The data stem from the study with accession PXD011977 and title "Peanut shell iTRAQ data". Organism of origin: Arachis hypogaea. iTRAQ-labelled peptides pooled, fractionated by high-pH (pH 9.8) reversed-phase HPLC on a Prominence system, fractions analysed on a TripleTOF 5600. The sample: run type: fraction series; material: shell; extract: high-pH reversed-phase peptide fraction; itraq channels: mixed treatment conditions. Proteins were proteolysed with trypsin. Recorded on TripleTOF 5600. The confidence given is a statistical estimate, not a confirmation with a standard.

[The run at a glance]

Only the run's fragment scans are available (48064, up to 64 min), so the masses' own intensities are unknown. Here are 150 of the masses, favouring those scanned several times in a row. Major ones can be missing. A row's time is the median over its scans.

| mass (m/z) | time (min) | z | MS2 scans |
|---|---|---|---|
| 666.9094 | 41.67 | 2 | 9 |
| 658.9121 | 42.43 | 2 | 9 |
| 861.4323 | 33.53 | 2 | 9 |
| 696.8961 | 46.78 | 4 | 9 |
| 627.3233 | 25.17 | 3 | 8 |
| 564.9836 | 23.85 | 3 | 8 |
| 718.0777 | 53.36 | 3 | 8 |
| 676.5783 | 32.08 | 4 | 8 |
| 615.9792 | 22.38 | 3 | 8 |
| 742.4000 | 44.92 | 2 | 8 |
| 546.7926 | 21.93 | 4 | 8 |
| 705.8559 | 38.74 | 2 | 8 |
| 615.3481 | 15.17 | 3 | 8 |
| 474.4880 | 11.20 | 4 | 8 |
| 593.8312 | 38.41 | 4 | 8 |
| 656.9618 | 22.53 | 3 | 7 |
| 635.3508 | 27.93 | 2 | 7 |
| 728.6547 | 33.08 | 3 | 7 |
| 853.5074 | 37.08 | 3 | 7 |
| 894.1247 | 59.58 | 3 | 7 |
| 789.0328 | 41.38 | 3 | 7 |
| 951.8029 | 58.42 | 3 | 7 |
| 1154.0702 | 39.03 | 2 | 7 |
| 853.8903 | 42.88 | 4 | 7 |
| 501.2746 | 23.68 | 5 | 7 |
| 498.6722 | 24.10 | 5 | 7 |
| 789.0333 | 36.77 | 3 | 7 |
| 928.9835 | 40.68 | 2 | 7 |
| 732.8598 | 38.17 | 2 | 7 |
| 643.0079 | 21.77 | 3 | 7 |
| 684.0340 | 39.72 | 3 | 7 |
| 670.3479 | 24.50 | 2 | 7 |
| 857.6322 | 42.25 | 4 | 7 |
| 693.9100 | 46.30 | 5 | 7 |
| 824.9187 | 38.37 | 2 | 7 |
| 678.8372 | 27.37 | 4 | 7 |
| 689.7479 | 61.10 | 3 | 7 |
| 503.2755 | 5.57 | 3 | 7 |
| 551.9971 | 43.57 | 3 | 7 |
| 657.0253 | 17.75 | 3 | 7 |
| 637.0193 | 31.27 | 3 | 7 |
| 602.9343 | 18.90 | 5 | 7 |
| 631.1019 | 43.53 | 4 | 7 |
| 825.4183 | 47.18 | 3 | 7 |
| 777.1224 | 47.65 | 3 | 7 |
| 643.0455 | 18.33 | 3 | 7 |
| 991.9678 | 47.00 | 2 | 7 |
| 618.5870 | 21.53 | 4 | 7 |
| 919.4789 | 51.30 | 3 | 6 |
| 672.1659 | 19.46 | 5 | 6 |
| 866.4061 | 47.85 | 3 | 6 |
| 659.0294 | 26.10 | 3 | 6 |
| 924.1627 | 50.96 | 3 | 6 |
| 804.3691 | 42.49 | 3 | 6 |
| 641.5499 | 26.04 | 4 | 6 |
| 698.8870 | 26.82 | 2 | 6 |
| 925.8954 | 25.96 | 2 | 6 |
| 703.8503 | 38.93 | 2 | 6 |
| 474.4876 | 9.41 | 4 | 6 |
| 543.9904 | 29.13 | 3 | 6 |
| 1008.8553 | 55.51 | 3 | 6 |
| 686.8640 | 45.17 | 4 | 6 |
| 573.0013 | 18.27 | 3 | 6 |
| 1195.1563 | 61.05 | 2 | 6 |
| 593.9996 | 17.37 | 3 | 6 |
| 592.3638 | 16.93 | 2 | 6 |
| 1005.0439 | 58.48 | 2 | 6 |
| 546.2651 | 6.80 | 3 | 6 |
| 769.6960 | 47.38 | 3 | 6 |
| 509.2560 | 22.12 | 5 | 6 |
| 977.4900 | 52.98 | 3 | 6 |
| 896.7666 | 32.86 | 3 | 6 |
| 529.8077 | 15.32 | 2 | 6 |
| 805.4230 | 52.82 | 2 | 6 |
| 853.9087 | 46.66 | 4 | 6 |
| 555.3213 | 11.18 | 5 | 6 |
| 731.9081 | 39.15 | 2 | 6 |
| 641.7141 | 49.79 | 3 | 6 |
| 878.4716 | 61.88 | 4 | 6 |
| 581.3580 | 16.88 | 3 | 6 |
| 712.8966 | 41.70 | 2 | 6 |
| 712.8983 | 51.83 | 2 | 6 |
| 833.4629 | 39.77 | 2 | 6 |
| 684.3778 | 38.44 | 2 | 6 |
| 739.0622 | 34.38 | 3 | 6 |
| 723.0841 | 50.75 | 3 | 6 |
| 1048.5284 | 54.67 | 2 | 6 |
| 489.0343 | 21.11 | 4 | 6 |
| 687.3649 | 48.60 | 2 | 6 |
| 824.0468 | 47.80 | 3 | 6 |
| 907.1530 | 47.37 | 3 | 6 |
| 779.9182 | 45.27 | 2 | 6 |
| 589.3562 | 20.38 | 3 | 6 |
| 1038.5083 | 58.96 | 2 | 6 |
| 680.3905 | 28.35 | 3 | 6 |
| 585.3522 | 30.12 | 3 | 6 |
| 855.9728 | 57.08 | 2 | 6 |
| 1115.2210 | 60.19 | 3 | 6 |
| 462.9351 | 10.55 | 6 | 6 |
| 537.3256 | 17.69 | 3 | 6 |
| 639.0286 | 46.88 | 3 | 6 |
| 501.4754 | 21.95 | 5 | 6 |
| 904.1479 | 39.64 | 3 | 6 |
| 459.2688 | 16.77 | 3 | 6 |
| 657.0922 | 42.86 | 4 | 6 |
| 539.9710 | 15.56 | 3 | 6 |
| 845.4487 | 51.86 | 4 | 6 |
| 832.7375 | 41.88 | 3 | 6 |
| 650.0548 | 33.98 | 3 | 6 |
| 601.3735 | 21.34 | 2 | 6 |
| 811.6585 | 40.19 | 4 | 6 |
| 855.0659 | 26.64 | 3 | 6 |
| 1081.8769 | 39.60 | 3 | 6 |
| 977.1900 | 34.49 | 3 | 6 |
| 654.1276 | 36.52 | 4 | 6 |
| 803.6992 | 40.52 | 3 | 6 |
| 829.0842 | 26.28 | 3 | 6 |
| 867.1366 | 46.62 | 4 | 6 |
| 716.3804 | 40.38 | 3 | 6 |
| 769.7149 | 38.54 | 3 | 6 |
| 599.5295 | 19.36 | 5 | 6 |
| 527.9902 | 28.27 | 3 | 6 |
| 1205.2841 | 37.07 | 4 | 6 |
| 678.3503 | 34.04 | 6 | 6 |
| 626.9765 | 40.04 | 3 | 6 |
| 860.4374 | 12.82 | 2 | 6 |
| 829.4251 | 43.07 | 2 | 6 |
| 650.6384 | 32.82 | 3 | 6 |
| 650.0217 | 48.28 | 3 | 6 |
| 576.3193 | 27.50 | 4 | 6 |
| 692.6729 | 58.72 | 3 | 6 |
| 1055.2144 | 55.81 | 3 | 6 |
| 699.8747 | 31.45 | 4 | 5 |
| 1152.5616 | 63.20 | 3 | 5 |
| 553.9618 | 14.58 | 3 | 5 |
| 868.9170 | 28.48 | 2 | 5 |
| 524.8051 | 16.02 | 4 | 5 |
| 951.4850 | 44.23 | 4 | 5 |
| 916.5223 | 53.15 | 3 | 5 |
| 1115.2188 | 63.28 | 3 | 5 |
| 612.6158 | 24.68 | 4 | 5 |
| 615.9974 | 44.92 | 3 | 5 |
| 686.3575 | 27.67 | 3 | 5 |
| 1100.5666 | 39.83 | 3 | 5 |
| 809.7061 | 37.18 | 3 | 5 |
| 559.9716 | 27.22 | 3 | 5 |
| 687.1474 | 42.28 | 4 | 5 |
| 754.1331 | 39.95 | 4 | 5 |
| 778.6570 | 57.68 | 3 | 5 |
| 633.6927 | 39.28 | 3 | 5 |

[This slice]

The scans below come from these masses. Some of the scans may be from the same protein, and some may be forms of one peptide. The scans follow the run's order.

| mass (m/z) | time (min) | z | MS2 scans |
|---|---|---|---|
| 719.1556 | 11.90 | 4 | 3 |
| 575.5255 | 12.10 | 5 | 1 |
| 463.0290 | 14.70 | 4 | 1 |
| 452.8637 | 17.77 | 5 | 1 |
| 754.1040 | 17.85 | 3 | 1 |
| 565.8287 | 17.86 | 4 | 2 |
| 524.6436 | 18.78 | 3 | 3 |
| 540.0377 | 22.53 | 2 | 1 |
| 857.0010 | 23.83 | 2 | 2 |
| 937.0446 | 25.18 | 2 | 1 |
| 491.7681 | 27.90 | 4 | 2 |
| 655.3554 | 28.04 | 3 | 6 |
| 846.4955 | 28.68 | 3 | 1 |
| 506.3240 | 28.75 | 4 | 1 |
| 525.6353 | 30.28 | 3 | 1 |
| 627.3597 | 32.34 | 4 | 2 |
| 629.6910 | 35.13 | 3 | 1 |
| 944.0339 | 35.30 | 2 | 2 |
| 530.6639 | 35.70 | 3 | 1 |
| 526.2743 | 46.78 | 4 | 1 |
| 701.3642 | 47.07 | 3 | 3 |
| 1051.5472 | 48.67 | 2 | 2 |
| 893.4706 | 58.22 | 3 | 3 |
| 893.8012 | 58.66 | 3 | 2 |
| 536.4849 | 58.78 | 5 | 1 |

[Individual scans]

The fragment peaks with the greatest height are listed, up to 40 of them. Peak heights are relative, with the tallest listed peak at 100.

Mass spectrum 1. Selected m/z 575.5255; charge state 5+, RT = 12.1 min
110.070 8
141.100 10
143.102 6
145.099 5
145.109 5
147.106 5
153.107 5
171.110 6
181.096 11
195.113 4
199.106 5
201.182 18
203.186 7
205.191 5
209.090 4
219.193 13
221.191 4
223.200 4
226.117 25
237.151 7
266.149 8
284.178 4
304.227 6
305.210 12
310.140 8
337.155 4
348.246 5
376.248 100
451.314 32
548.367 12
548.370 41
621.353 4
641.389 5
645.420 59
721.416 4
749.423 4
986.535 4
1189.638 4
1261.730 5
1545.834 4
Putative peptide: [+304.2054]-APPAPARPAGAQSSPTEPQLPPK[+304.2054] (prob. 90%)
Marked peaks:
ion	m/z
int PT-28	171.110
int PT-18	181.096
int PP	195.113
int PT	199.106
int PQ	226.117
int PPA	266.149
intact tag	305.210
b(1)	376.248
y(1)	451.314
y(2)	548.370
b(4)	641.389
y(3)	645.420
b(11)	1261.730
b(14)-18	1545.834

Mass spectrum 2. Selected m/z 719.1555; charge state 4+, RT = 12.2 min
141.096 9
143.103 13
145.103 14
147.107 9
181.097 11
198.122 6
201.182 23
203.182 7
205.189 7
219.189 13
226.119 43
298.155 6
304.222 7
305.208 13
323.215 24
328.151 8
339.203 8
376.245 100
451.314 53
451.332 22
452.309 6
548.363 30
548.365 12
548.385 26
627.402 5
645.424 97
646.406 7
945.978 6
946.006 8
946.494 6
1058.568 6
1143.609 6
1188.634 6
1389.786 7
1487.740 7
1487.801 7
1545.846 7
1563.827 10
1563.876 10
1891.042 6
The same neutral mass as scan 1, in a different charge state and at about the same time. The peaks in common include scan 1's b(1), y(1), y(2) and y(3).
Putative peptide: [+304.2054]-APPAPARPAGAQSSPTEPQLPPK[+304.2054] (prob. 90%)
Marked peaks:
ion	m/z
int PQ-28	198.122
int PQ	226.119
y(3)(2+)	323.215
int PTE	328.151
int PQL	339.203
b(1)	376.245
y(1)	451.314
y(2)	548.365
y(3)	645.424
b(17)(2+)	946.006
y(16)-17(2+)	946.494
b(19)(2+)	1058.568
y(20)-18(2+)	1143.609
b(12)	1389.786
b(14)-18	1545.846
b(14)	1563.876
y(16)-18	1891.042

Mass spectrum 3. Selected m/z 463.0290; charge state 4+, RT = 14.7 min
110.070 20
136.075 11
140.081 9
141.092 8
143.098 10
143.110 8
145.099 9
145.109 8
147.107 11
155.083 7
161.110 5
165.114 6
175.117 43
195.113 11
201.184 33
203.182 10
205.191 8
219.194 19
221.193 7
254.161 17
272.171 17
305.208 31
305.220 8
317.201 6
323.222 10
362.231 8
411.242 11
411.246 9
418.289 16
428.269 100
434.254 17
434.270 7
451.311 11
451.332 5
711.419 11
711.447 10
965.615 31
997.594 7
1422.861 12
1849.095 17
Putative peptide: [+304.2054]-IK[+304.2054]DIVEDPRR (prob. 90%)
Marked peaks:
ion	m/z
y(1)	175.117
intact tag	305.208
y(3)-17	411.246
b(1)	418.289
y(3)	428.269
b(7)(2+)	711.419
b(3)	965.615
p	1849.095

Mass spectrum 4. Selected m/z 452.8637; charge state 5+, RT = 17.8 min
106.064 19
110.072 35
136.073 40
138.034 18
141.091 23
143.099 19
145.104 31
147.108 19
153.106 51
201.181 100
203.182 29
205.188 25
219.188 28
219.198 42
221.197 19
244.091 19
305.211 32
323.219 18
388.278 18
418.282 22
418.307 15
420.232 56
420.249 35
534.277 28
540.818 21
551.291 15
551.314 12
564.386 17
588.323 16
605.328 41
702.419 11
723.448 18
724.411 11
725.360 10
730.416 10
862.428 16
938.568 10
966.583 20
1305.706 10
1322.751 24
Putative peptide: [+304.2054]-DNK[+304.2054]NELLTC[+57.0215]IK[+304.2054] (prob. 99%)
Marked peaks:
ion	m/z
intact tag	305.211
b(1)	420.232
b(2)	534.277
b(4)(2+)	540.818
b(5)(2+)	605.328
y(5)	938.568
b(3)	966.583
b(6)-17	1305.706
b(6)	1322.751

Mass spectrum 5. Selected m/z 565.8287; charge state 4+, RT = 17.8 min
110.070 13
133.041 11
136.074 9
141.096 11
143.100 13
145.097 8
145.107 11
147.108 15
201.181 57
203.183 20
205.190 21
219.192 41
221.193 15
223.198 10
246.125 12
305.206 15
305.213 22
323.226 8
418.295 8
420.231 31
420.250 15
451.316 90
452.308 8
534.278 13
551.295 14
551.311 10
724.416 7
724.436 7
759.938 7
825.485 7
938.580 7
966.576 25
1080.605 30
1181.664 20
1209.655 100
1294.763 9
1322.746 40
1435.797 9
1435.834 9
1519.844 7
Same neutral mass as scan 4, at another charge and at about the same time. Shared peaks include that scan's b(1), b(2), b(3), b(6) and y(5).
Putative peptide: [+304.2054]-DNK[+304.2054]NELLTC[+57.0215]IK[+304.2054] (prob. 99%)
Marked peaks:
ion	m/z
Imm-C(cam)	133.041
intact tag	305.213
b(1)	420.231
y(1)	451.316
b(2)	534.278
y(3)	724.436
b(8)-18(2+)	759.938
y(4)	825.485
y(5)	938.580
b(3)	966.576
b(4)	1080.605
a(5)	1181.664
b(5)	1209.655
b(6)	1322.746
b(7)	1435.834
b(8)-17	1519.844

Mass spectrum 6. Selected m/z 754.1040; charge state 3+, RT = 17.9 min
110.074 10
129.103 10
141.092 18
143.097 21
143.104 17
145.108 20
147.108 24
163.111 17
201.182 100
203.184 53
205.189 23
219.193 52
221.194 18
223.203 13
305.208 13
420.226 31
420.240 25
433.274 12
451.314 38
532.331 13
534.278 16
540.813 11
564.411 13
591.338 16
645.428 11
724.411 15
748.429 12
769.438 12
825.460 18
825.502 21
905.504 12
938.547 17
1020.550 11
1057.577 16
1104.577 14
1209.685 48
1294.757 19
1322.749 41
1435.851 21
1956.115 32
The same neutral mass as scan 5, in a different charge state and at about the same time. The peaks in common include that scan's b(1), b(2), b(6), b(7) and y(1).
Putative peptide: [+304.2054]-DNK[+304.2054]NELLTC[+57.0215]IK[+304.2054] (prob. 99%)
Marked peaks:
ion	m/z
b(1)	420.240
y(1)	451.314
b(2)	534.278
b(4)(2+)	540.813
y(2)	564.411
p-17(3+)	748.429
b(10)(2+)	905.504
y(5)	938.547
b(5)	1209.685
y(8)	1294.757
b(6)	1322.749
b(7)	1435.851

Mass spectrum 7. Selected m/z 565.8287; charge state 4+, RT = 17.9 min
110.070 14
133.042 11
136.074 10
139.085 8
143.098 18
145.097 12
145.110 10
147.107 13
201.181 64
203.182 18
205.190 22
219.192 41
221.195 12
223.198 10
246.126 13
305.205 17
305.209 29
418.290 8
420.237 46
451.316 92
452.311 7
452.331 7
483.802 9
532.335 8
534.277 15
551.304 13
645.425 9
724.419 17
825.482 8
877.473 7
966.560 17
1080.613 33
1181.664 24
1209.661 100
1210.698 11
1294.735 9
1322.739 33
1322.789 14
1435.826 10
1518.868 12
Same precursor as scan 5 and at about the same time. Shared peaks include that scan's b(3), b(4), b(5), b(6), b(7), y(1), y(3) and y(4).
Putative peptide: [+304.2054]-DNK[+304.2054]NELLTC[+57.0215]IK[+304.2054] (prob. 99%)
Marked peaks:
ion	m/z
Imm-C(cam)	133.042
intact tag	305.209
b(1)	420.237
y(1)	451.316
b(3)(2+)	483.802
b(2)	534.277
y(3)	724.419
y(4)	825.482
b(3)	966.560
b(4)	1080.613
a(5)	1181.664
b(5)	1209.661
y(8)	1294.735
b(6)	1322.739
b(7)	1435.826
b(8)-18	1518.868

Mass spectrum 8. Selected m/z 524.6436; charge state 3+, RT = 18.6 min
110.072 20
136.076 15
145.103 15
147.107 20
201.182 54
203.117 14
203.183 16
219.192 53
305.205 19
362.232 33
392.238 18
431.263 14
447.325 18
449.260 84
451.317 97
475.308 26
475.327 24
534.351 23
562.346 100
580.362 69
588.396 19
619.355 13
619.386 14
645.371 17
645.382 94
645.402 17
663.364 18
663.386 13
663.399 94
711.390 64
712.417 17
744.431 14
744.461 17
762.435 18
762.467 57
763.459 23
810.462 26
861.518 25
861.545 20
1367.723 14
Putative peptide: [+304.2054]-SGITVVMEK[+304.2054] (prob. 99%)
Marked peaks:
ion	m/z
b(1)	392.238
b(2)-18	431.263
b(2)	449.260
y(1)	451.317
a(3)	534.351
b(3)	562.346
y(2)	580.362
b(4)-18	645.382
b(4)	663.399
y(3)	711.390
b(5)-18	744.461
b(5)	762.467
y(4)	810.462
b(6)	861.545

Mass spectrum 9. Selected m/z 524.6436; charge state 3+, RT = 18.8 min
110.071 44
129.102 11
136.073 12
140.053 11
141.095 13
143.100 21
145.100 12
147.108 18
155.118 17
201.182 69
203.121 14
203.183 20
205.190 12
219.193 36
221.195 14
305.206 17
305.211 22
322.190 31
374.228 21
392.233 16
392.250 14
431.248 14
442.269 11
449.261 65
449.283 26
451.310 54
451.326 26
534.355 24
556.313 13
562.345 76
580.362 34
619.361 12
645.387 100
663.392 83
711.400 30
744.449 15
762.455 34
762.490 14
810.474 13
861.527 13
The same precursor as scan 8 and at about the same time. The peaks in common include that scan's b(3), b(4), b(5), b(6), y(1), y(2), y(3) and y(4).
Putative peptide: [+304.2054]-SGITVVMEK[+304.2054] (prob. 99%)
Marked peaks:
ion	m/z
intact tag	305.211
b(1)	392.250
b(2)-18	431.248
b(2)	449.261
y(1)	451.326
a(3)	534.355
b(3)	562.345
y(2)	580.362
b(4)-18	645.387
b(4)	663.392
y(3)	711.400
b(5)-18	744.449
b(5)	762.455
y(4)	810.474
b(6)	861.527

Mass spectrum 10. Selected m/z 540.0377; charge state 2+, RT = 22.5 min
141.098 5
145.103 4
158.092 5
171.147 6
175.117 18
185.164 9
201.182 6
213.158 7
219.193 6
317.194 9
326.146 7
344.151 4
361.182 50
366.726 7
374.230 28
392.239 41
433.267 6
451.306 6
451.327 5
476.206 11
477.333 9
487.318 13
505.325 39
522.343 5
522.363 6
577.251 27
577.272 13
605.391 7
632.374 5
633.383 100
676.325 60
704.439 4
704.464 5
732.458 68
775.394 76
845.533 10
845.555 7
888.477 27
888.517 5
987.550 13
Putative peptide: unassigned
Part of the spectrum fits: [+304.2054]-SIQVIVVTDGER (3+), giving y(1) 175.117, y(3) 361.182, b(2) 505.325, b(3) 633.383, y(6) 676.325, b(4) 732.458, y(7) 775.394, y(8) 888.477, y(9) 987.550

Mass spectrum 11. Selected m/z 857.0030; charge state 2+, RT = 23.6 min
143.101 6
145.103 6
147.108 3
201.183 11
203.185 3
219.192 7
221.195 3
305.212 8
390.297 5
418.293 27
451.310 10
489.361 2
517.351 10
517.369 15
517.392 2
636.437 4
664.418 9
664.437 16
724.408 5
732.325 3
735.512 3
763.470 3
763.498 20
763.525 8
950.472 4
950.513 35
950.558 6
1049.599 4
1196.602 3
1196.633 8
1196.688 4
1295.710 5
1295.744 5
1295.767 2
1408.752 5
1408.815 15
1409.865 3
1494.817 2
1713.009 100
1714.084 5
Putative peptide: [+304.2054]-LVFVPESGEK[+304.2054] (prob. 99%)
Marked peaks:
ion	m/z
intact tag	305.212
a(1)	390.297
b(1)	418.293
y(1)	451.310
a(2)	489.361
b(2)	517.369
a(3)	636.437
b(3)	664.437
y(4)	724.408
b(4)	763.498
y(6)	950.513
y(7)	1049.599
y(8)	1196.633
y(9)	1295.710

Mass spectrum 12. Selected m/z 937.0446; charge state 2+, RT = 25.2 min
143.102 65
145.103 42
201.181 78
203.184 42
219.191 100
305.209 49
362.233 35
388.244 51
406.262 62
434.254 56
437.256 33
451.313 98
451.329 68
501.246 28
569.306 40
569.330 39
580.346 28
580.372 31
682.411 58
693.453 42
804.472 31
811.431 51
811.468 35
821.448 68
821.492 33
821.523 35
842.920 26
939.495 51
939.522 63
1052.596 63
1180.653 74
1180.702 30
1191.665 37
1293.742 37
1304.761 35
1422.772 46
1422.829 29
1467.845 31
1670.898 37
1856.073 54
Putative peptide: [+304.2054]-TYIEQIQLEK[+304.2054] (prob. 99%)
Marked peaks:
ion	m/z
b(1)	406.262
y(1)	451.313
b(2)	569.330
y(2)	580.372
b(3)	682.411
y(3)	693.453
y(4)-17	804.472
y(4)	821.492
b(5)	939.522
b(6)	1052.596
b(7)	1180.653
y(7)	1191.665
b(8)	1293.742
y(8)	1304.761
b(9)	1422.772
y(9)	1467.845

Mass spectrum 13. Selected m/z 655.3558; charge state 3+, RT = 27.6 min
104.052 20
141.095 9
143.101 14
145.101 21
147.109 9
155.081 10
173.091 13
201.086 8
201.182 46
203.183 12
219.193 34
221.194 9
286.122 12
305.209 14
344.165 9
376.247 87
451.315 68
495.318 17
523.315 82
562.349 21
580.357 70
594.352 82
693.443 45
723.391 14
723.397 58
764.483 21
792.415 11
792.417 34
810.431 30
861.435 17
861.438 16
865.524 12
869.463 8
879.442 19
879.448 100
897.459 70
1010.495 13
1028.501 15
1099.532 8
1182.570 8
Putative peptide: [+304.2054]-AFAESSMATALEK[+304.2054] (prob. 99%)
Marked peaks:
ion	m/z
Imm-M	104.052
int AT-18	155.081
int AT	173.091
int AE	201.086
intact tag	305.209
b(1)	376.247
y(1)	451.315
a(2)	495.318
b(2)	523.315
y(2)-18	562.349
y(2)	580.357
b(3)	594.352
y(3)	693.443
b(4)	723.397
y(4)	764.483
b(5)-18	792.417
b(5)	810.431
y(5)	865.524
a(6)	869.463
b(6)-18	879.448
b(6)	897.459
b(7)-18	1010.495
b(7)	1028.501
b(8)	1099.532
b(9)-18	1182.570

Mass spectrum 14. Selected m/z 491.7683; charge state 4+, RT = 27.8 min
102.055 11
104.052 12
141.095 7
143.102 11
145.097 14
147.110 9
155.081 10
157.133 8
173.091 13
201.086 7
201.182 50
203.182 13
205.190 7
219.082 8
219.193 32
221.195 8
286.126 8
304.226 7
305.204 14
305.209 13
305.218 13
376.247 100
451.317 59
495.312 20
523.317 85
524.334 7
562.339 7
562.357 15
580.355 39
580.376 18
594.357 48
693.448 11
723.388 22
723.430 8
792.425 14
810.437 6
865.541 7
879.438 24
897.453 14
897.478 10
Same neutral mass as scan 13, in a different charge state and at about the same time. The peaks in common include scan 13's b(3), b(4), b(5), b(6), y(1), y(2), y(3) and y(5).
Putative peptide: [+304.2054]-AFAESSMATALEK[+304.2054] (prob. 99%)
Marked peaks:
ion	m/z
Imm-E	102.055
Imm-M	104.052
int AT-28	145.097
int AT-18	155.081
int AT	173.091
int AE	201.086
b(1)	376.247
y(1)	451.317
b(2)	523.317
y(2)-18	562.357
y(2)	580.355
b(3)	594.357
y(3)	693.448
b(4)	723.388
b(5)-18	792.425
b(5)	810.437
y(5)	865.541
b(6)-18	879.438
b(6)	897.453

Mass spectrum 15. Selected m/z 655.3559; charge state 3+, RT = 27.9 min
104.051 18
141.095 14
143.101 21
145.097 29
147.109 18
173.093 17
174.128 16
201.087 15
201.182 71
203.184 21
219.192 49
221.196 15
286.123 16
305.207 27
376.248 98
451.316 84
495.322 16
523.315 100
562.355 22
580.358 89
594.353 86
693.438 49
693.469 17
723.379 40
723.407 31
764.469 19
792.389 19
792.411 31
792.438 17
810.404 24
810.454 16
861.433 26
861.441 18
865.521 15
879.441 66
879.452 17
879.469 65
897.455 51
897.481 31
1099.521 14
The same precursor as scan 13 and at about the same time. The peaks in common include scan 13's b(3), b(6), b(8), y(1), y(2), y(3), y(4) and y(5).
Putative peptide: [+304.2054]-AFAESSMATALEK[+304.2054] (prob. 99%)
Marked peaks:
ion	m/z
Imm-M	104.051
int AE	201.087
b(1)	376.248
y(1)	451.316
a(2)	495.322
b(2)	523.315
y(2)-18	562.355
y(2)	580.358
b(3)	594.353
y(3)	693.438
y(4)	764.469
b(5)-18	792.411
y(5)	865.521
b(6)-18	879.452
b(6)	897.455
b(8)	1099.521

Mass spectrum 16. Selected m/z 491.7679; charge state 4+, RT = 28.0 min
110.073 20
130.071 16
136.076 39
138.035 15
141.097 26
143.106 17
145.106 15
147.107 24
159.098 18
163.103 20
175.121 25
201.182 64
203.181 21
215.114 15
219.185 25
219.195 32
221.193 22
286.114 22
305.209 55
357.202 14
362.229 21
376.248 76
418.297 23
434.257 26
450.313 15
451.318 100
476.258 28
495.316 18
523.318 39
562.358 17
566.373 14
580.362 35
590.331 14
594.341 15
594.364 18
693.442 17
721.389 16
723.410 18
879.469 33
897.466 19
The same precursor as scan 14 and at about the same time. Shared peaks include scan 14's b(1), b(2), b(3), b(6), y(1), y(2) and y(3).
Putative peptide: [+304.2054]-AFAESSMATALEK[+304.2054] (prob. 99%)
Marked peaks:
ion	m/z
b(1)	376.248
y(1)	451.318
a(2)	495.316
b(2)	523.318
y(2)-18	562.358
y(2)	580.362
b(3)	594.364
y(3)	693.442
y(11)(2+)	721.389
b(4)	723.410
b(6)	897.466

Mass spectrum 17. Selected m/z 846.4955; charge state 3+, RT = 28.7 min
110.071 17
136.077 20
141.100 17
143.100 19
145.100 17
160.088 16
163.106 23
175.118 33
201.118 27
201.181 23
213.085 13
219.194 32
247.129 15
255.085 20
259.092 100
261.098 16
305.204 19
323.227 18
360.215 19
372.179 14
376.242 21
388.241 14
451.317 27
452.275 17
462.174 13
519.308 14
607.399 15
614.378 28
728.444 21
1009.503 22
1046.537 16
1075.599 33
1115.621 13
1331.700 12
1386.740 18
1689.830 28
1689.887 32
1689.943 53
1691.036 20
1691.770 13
Putative peptide: unidentified

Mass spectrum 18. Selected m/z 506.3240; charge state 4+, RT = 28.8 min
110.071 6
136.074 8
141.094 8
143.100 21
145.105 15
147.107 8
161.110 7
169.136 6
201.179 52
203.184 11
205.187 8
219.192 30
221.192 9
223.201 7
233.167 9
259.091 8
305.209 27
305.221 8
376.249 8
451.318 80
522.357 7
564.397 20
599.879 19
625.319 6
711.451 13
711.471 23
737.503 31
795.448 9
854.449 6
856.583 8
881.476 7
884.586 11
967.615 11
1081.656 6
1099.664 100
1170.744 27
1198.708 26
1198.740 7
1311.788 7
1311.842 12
Putative peptide: [+304.2054]-K[+304.2054]FTNVIFLK[+304.2054] (prob. 99%)
Marked peaks:
ion	m/z
y(1)	451.318
y(2)	564.397
b(5)(2+)	599.879
y(3)	711.471
b(1)	737.503
a(2)	856.583
b(2)	884.586
b(3)-18	967.615
b(4)-18	1081.656
b(4)	1099.664
a(5)	1170.744
b(5)	1198.740
b(6)	1311.842

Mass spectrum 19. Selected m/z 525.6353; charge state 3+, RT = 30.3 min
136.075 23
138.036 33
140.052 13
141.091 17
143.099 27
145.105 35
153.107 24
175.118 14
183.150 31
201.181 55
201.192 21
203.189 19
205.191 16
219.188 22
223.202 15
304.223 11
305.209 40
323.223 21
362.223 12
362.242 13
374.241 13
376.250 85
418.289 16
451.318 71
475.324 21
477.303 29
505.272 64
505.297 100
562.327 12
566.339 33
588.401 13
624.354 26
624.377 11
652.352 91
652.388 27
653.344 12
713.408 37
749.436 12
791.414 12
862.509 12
Putative peptide: [+304.2054]-AEFPIFDK[+304.2054] (prob. 99%)
Marked peaks:
ion	m/z
b(1)	376.250
y(1)	451.318
a(2)	477.303
b(2)	505.297
y(2)	566.339
a(3)	624.377
b(3)	652.352
y(3)	713.408
b(5)	862.509

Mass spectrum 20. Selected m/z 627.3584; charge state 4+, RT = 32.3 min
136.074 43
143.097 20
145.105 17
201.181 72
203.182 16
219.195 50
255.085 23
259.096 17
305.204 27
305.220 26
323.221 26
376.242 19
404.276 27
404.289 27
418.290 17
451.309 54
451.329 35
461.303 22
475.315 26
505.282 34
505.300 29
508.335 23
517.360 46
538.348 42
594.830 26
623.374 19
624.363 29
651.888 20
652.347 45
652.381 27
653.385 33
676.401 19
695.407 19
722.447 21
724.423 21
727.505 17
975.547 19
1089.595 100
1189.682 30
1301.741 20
Putative peptide: [+304.2054]-AEFPIFDK[+304.2054]VEVN[+0.9840]GK[+304.2054] (prob. 30%)
Marked peaks:
ion	m/z
b(1)	376.242
y(1)	451.329
b(2)	505.300
y(2)	508.335
y(3)	623.374
a(3)	624.363
b(3)	652.381
y(4)	722.447

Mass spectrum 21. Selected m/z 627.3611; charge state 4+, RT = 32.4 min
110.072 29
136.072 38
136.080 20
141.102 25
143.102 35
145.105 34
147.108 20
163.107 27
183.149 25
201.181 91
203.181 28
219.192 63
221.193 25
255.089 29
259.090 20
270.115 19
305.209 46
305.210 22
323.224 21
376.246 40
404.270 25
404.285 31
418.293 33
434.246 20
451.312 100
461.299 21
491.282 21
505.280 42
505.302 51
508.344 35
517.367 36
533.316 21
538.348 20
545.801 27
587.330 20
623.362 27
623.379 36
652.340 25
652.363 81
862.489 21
Relative to scan 19, this peptide measures about 931.53 Da heavier. Shared peaks include scan 19's b(1), b(2), b(3), b(5) and y(1).
Putative peptide: [+304.2054]-AEFPIFDK[+304.2054]VEVN[+0.9840]GK[+304.2054] (prob. 98%)
Marked peaks:
ion	m/z
intact tag	305.210
b(1)	376.246
y(1)	451.312
int FPIF	505.280
b(2)	505.302
y(2)	508.344
y(3)	623.362
b(3)	652.363
b(5)	862.489

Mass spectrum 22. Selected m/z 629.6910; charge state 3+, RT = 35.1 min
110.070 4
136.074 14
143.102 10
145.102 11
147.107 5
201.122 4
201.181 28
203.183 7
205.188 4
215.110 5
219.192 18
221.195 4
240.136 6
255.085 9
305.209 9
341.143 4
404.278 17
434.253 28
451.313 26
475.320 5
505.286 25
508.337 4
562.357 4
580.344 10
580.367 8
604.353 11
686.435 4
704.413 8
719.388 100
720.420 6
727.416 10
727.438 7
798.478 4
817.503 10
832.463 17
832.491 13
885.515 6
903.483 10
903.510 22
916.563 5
Putative peptide: [+304.2054]-EAVDIAVSAFEK[+304.2054] (prob. 99%)
Marked peaks:
ion	m/z
b(1)	434.253
y(1)	451.313
b(2)	505.286
y(2)-18	562.357
y(2)	580.367
b(3)	604.353
b(4)	719.388
y(11)(2+)	727.416
y(3)	727.438
y(4)	798.478
b(5)	832.463
y(5)	885.515
b(6)	903.510

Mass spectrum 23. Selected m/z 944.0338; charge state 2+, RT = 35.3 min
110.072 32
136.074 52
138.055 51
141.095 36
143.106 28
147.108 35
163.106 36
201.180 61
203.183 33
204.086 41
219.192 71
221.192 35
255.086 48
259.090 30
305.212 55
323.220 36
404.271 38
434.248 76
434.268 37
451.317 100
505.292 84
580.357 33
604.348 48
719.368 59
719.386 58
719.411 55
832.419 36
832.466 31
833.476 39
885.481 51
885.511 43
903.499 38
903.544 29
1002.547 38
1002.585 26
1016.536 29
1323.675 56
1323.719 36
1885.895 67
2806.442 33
Same neutral mass as scan 22, in a different charge state and at about the same time. Shared peaks include scan 22's b(1), b(2), b(4), b(5), b(6), y(1), y(2) and y(5).
Putative peptide: [+304.2054]-EAVDIAVSAFEK[+304.2054] (prob. 99%)
Marked peaks:
ion	m/z
intact tag	305.212
b(1)	434.248
y(1)	451.317
b(2)	505.292
y(2)	580.357
b(4)	719.386
b(5)	832.466
y(5)	885.511
b(6)	903.499
b(7)	1002.585

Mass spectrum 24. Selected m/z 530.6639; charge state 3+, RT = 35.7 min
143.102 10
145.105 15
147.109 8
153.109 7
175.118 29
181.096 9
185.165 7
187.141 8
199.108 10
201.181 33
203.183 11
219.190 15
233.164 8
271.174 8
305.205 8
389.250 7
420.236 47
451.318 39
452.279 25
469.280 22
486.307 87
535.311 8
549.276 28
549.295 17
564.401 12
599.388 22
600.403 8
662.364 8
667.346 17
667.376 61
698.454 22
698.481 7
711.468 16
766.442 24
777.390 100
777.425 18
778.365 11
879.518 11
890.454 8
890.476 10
Against scan 18, this peptide measures about 432.30 Da lighter. Recurring here: scan 18's y(1), y(2) and y(3). Moved by the same mass: scan 18's b(2) to 452.279 (b(1) here), b(4) to 667.376 (b(3) here), b(5) to 766.442 (b(4) here).
Putative peptide: [+304.2054]-FTNVIFLK[+304.2054] (prob. 99%)
Marked peaks:
ion	m/z
y(1)	451.318
b(1)	452.279
b(2)-18	535.311
y(2)	564.401
b(3)	667.376
y(3)	711.468
b(4)	766.442
b(5)	879.518

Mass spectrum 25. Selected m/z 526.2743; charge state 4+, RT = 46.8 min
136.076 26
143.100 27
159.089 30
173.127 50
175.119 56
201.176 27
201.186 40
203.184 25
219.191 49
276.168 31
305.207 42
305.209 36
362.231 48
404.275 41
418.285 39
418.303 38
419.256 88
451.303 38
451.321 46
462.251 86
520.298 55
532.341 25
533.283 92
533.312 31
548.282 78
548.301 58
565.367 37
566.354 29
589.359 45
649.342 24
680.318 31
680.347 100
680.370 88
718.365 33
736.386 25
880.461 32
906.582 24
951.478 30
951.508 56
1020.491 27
Putative peptide: [+304.2054]-GGETSTNSIASIFAWTR (prob. 99%)
Marked peaks:
ion	m/z
Imm-W	159.089
y(1)	175.119
y(2)	276.168
b(1)	362.231
b(2)	419.256
y(3)	462.251
a(3)	520.298
y(4)	533.283
b(3)	548.301
b(4)	649.342
y(5)	680.347
b(5)-18	718.365
b(5)	736.386
y(7)	880.461
b(7)	951.478
y(8)	951.508
b(8)-18	1020.491

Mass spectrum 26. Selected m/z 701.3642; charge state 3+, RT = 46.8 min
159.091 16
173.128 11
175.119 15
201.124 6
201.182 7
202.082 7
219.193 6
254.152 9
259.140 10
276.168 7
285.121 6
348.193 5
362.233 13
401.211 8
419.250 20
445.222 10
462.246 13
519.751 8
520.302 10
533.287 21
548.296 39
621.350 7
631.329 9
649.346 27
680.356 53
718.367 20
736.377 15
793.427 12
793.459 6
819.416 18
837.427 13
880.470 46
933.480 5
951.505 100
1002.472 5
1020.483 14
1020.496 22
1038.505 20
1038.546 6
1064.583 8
Same neutral mass as scan 25, in a different charge state and at about the same time. The peaks in common include scan 25's b(5), y(1), y(2), y(3), y(4), y(5), y(7) and y(8).
Putative peptide: [+304.2054]-GGETSTNSIASIFAWTR (prob. 99%)
Marked peaks:
ion	m/z
Imm-W	159.091
int SI-28	173.128
y(1)	175.119
int SI	201.124
int NS	202.082
y(2)-17	259.140
y(2)	276.168
int SIF	348.193
b(1)	362.233
b(2)	419.250
y(3)-17	445.222
y(3)	462.246
a(3)	520.302
y(4)	533.287
b(3)	548.296
a(4)	621.350
b(4)-18	631.329
b(4)	649.346
y(5)	680.356
b(5)-18	718.367
b(5)	736.377
y(6)	793.427
b(6)-18	819.416
b(6)	837.427
y(7)	880.470
y(8)-18	933.480
y(8)	951.505
b(8)-18	1020.496
b(8)	1038.505
y(9)	1064.583

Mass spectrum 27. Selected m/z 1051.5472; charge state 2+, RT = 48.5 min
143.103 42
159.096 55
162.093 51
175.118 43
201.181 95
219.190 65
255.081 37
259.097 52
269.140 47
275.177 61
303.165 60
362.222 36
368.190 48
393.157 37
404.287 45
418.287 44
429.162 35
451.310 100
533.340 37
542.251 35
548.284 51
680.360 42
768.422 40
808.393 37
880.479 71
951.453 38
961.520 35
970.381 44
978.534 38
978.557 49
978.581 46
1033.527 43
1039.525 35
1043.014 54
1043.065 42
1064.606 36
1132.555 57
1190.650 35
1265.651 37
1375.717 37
Same neutral mass as scan 26, at another charge, but 2 min later. Shared peaks include scan 26's y(1), y(5), y(7) and y(9).
Putative peptide: [+304.2054]-GGETSTNSIASIFAWTR (prob. 90%)
Marked peaks:
ion	m/z
y(1)	175.118
y(5)	680.360
y(7)	880.479
b(7)	951.453
p-17(2+)	1043.014
y(9)	1064.606
y(11)	1265.651

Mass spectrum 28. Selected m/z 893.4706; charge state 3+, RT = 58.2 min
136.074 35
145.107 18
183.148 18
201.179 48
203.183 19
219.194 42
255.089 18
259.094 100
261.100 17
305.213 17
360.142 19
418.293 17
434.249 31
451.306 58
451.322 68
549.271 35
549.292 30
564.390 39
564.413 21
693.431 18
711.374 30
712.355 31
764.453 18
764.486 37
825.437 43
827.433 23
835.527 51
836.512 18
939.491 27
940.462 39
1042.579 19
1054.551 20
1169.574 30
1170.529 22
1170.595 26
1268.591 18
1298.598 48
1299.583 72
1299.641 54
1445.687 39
Putative peptide: [+304.2054]-EN[+0.9840]YLNTEEFIDAVAAELK[+304.2054] (prob. 98%)
Marked peaks:
ion	m/z
Imm-Y	136.074
intact tag	305.213
int TEE	360.142
b(1)	434.249
y(1)	451.322
b(2)	549.292
y(2)	564.413
b(3)	712.355
y(4)	764.486
b(4)	825.437
y(5)	835.527
b(5)	939.491
b(7)	1169.574
b(8)	1298.598
b(9)	1445.687

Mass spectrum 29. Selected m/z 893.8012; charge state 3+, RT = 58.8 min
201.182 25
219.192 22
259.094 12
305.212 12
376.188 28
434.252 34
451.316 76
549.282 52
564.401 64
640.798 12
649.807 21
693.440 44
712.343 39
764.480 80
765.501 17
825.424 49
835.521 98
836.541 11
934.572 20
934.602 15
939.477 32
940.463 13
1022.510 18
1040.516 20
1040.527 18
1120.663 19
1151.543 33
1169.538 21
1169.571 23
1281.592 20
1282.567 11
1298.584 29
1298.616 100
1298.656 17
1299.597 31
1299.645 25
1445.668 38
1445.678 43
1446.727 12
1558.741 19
Putative peptide: [+304.2054]-EN[+0.9840]YLNTEEFIDAVAAELK[+304.2054] as its M+1 isotope (prob. 90%)
Marked peaks:
ion	m/z
int EE	259.094
intact tag	305.212
int FID	376.188
b(1)	434.252
y(1)	451.316
b(2)	549.282
y(2)	564.401
y(3)	693.440
b(3)	712.343
y(4)	764.480
b(4)	825.424
y(5)	835.521
y(6)	934.602
b(5)	939.477
b(6)-18	1022.510
b(6)	1040.516
y(8)	1120.663
b(7)-18	1151.543
b(7)	1169.571
b(8)-17	1281.592
b(8)	1298.616
b(9)	1445.678
b(10)	1558.741

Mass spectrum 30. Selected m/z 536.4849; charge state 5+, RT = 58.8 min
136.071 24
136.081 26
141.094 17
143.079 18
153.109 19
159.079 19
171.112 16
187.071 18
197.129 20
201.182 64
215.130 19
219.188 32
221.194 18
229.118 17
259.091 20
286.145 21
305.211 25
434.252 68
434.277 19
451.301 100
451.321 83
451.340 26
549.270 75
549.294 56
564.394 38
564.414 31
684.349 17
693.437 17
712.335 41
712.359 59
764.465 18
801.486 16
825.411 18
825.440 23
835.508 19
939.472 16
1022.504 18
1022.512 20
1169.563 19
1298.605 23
Same neutral mass as scan 28, in a different charge state. Shared peaks include scan 28's b(1), b(4), b(5), b(7), b(8), y(1) and y(5).
Putative peptide: [+304.2054]-EN[+0.9840]YLNTEEFIDAVAAELK[+304.2054] (prob. 98%)
Marked peaks:
ion	m/z
intact tag	305.211
b(1)	434.252
y(1)	451.321
y(2)	564.394
a(3)	684.349
y(3)	693.437
b(3)	712.335
b(4)	825.440
y(5)	835.508
b(5)	939.472
b(6)-18	1022.512
b(7)	1169.563
b(8)	1298.605

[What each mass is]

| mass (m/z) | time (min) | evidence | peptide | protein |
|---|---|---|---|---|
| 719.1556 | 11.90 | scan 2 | [+304.2054]-APPAPARPAGAQSSPTEPQLPPK[+304.2054] | dihydrolipoyllysine-residue succinyltransferase (A0A445C3D4) |
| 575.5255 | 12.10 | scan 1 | [+304.2054]-APPAPARPAGAQSSPTEPQLPPK[+304.2054] | dihydrolipoyllysine-residue succinyltransferase (A0A445C3D4) |
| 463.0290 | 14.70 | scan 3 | [+304.2054]-IK[+304.2054]DIVEDPRR | dihydrolipoyllysine-residue succinyltransferase (A0A445C3D4) |
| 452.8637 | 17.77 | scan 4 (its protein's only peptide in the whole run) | [+304.2054]-DNK[+304.2054]NELLTC[+57.0215]IK[+304.2054] | MD-2-related lipid-recognition domain-containing protein (A0A445A645) (rests on one peptide) |
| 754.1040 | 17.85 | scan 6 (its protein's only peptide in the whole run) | [+304.2054]-DNK[+304.2054]NELLTC[+57.0215]IK[+304.2054] | MD-2-related lipid-recognition domain-containing protein (A0A445A645) (rests on one peptide) |
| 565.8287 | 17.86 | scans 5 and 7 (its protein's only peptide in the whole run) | [+304.2054]-DNK[+304.2054]NELLTC[+57.0215]IK[+304.2054] | MD-2-related lipid-recognition domain-containing protein (A0A445A645) (rests on one peptide) |
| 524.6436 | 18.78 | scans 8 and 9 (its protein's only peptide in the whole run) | [+304.2054]-SGITVVMEK[+304.2054] | Glucose-1-phosphate adenylyltransferase (A0A445CFS5) (rests on one peptide) |
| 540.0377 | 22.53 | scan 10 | unknown | - |
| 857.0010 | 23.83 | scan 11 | [+304.2054]-LVFVPESGEK[+304.2054] | Isocitrate dehydrogenase [NADP] (A0A444YCA5) |
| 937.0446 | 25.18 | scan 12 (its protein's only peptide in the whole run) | [+304.2054]-TYIEQIQLEK[+304.2054] | CYTH domain-containing protein (A0A445AZ07) (rests on one peptide) |
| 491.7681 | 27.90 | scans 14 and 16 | [+304.2054]-AFAESSMATALEK[+304.2054] | Isocitrate dehydrogenase [NADP] (A0A444YCA5) |
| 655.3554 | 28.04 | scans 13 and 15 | [+304.2054]-AFAESSMATALEK[+304.2054] | Isocitrate dehydrogenase [NADP] (A0A444YCA5) |
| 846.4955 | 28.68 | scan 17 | unknown | - |
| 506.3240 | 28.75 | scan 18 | [+304.2054]-K[+304.2054]FTNVIFLK[+304.2054] | Thioredoxin domain-containing protein (A0A444WRB8) |
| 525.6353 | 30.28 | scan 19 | [+304.2054]-AEFPIFDK[+304.2054] | Glutathione peroxidase (A0A444ZUB3) |
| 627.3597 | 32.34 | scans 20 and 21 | [+304.2054]-AEFPIFDK[+304.2054]VEVN[+0.9840]GK[+304.2054] | Glutathione peroxidase (A0A444ZUB3) |
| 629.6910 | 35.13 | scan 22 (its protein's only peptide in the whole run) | [+304.2054]-EAVDIAVSAFEK[+304.2054] | Dynein light chain (A0A445AWS0) (rests on one peptide) |
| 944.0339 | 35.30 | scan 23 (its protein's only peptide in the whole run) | [+304.2054]-EAVDIAVSAFEK[+304.2054] | Dynein light chain (A0A445AWS0) (rests on one peptide) |
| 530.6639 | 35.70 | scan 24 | [+304.2054]-FTNVIFLK[+304.2054] | Thioredoxin domain-containing protein (A0A444WRB8) |
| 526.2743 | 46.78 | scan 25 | [+304.2054]-GGETSTNSIASIFAWTR | Isocitrate dehydrogenase [NADP] (A0A444YCA5) |
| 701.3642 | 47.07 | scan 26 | [+304.2054]-GGETSTNSIASIFAWTR | Isocitrate dehydrogenase [NADP] (A0A444YCA5) |
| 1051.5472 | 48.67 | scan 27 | [+304.2054]-GGETSTNSIASIFAWTR | Isocitrate dehydrogenase [NADP] (A0A444YCA5) |
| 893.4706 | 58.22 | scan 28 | [+304.2054]-EN[+0.9840]YLNTEEFIDAVAAELK[+304.2054] | Isocitrate dehydrogenase [NADP] (A0A444YCA5) |
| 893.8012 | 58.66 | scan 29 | [+304.2054]-EN[+0.9840]YLNTEEFIDAVAAELK[+304.2054] as its M+1 isotope | Isocitrate dehydrogenase [NADP] (A0A444YCA5) |
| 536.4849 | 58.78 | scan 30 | [+304.2054]-EN[+0.9840]YLNTEEFIDAVAAELK[+304.2054] | Isocitrate dehydrogenase [NADP] (A0A444YCA5) |

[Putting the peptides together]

- Scans 1, 2 and 3: 2 peptides of dihydrolipoyllysine-residue succinyltransferase (Ahy_A07g031272, A0A445C3D4). These scans cover residues 217-239 and 457-466 of its 471 residues.
- Scans 11, 13, 14, 15, 16, 25, 26, 27, 28, 29 and 30: 4 peptides of Isocitrate dehydrogenase [NADP] (Ahy_A07g032256, A0A444YCA5). These scans cover residues 156-165, 192-204, 323-339 and 389-406 of its 411 residues.
- Scans 18 and 24: 2 peptides of Thioredoxin domain-containing protein (Ahy_Scaffold1g106695, A0A444WRB8). These scans cover residues 58-66 of its 120 residues.
- Scans 19 and 21: 2 peptides of Glutathione peroxidase (Ahy_B03g062450, A0A444ZUB3). These scans cover residues 126-139 of its 225 residues. Scan 20 may belong here too.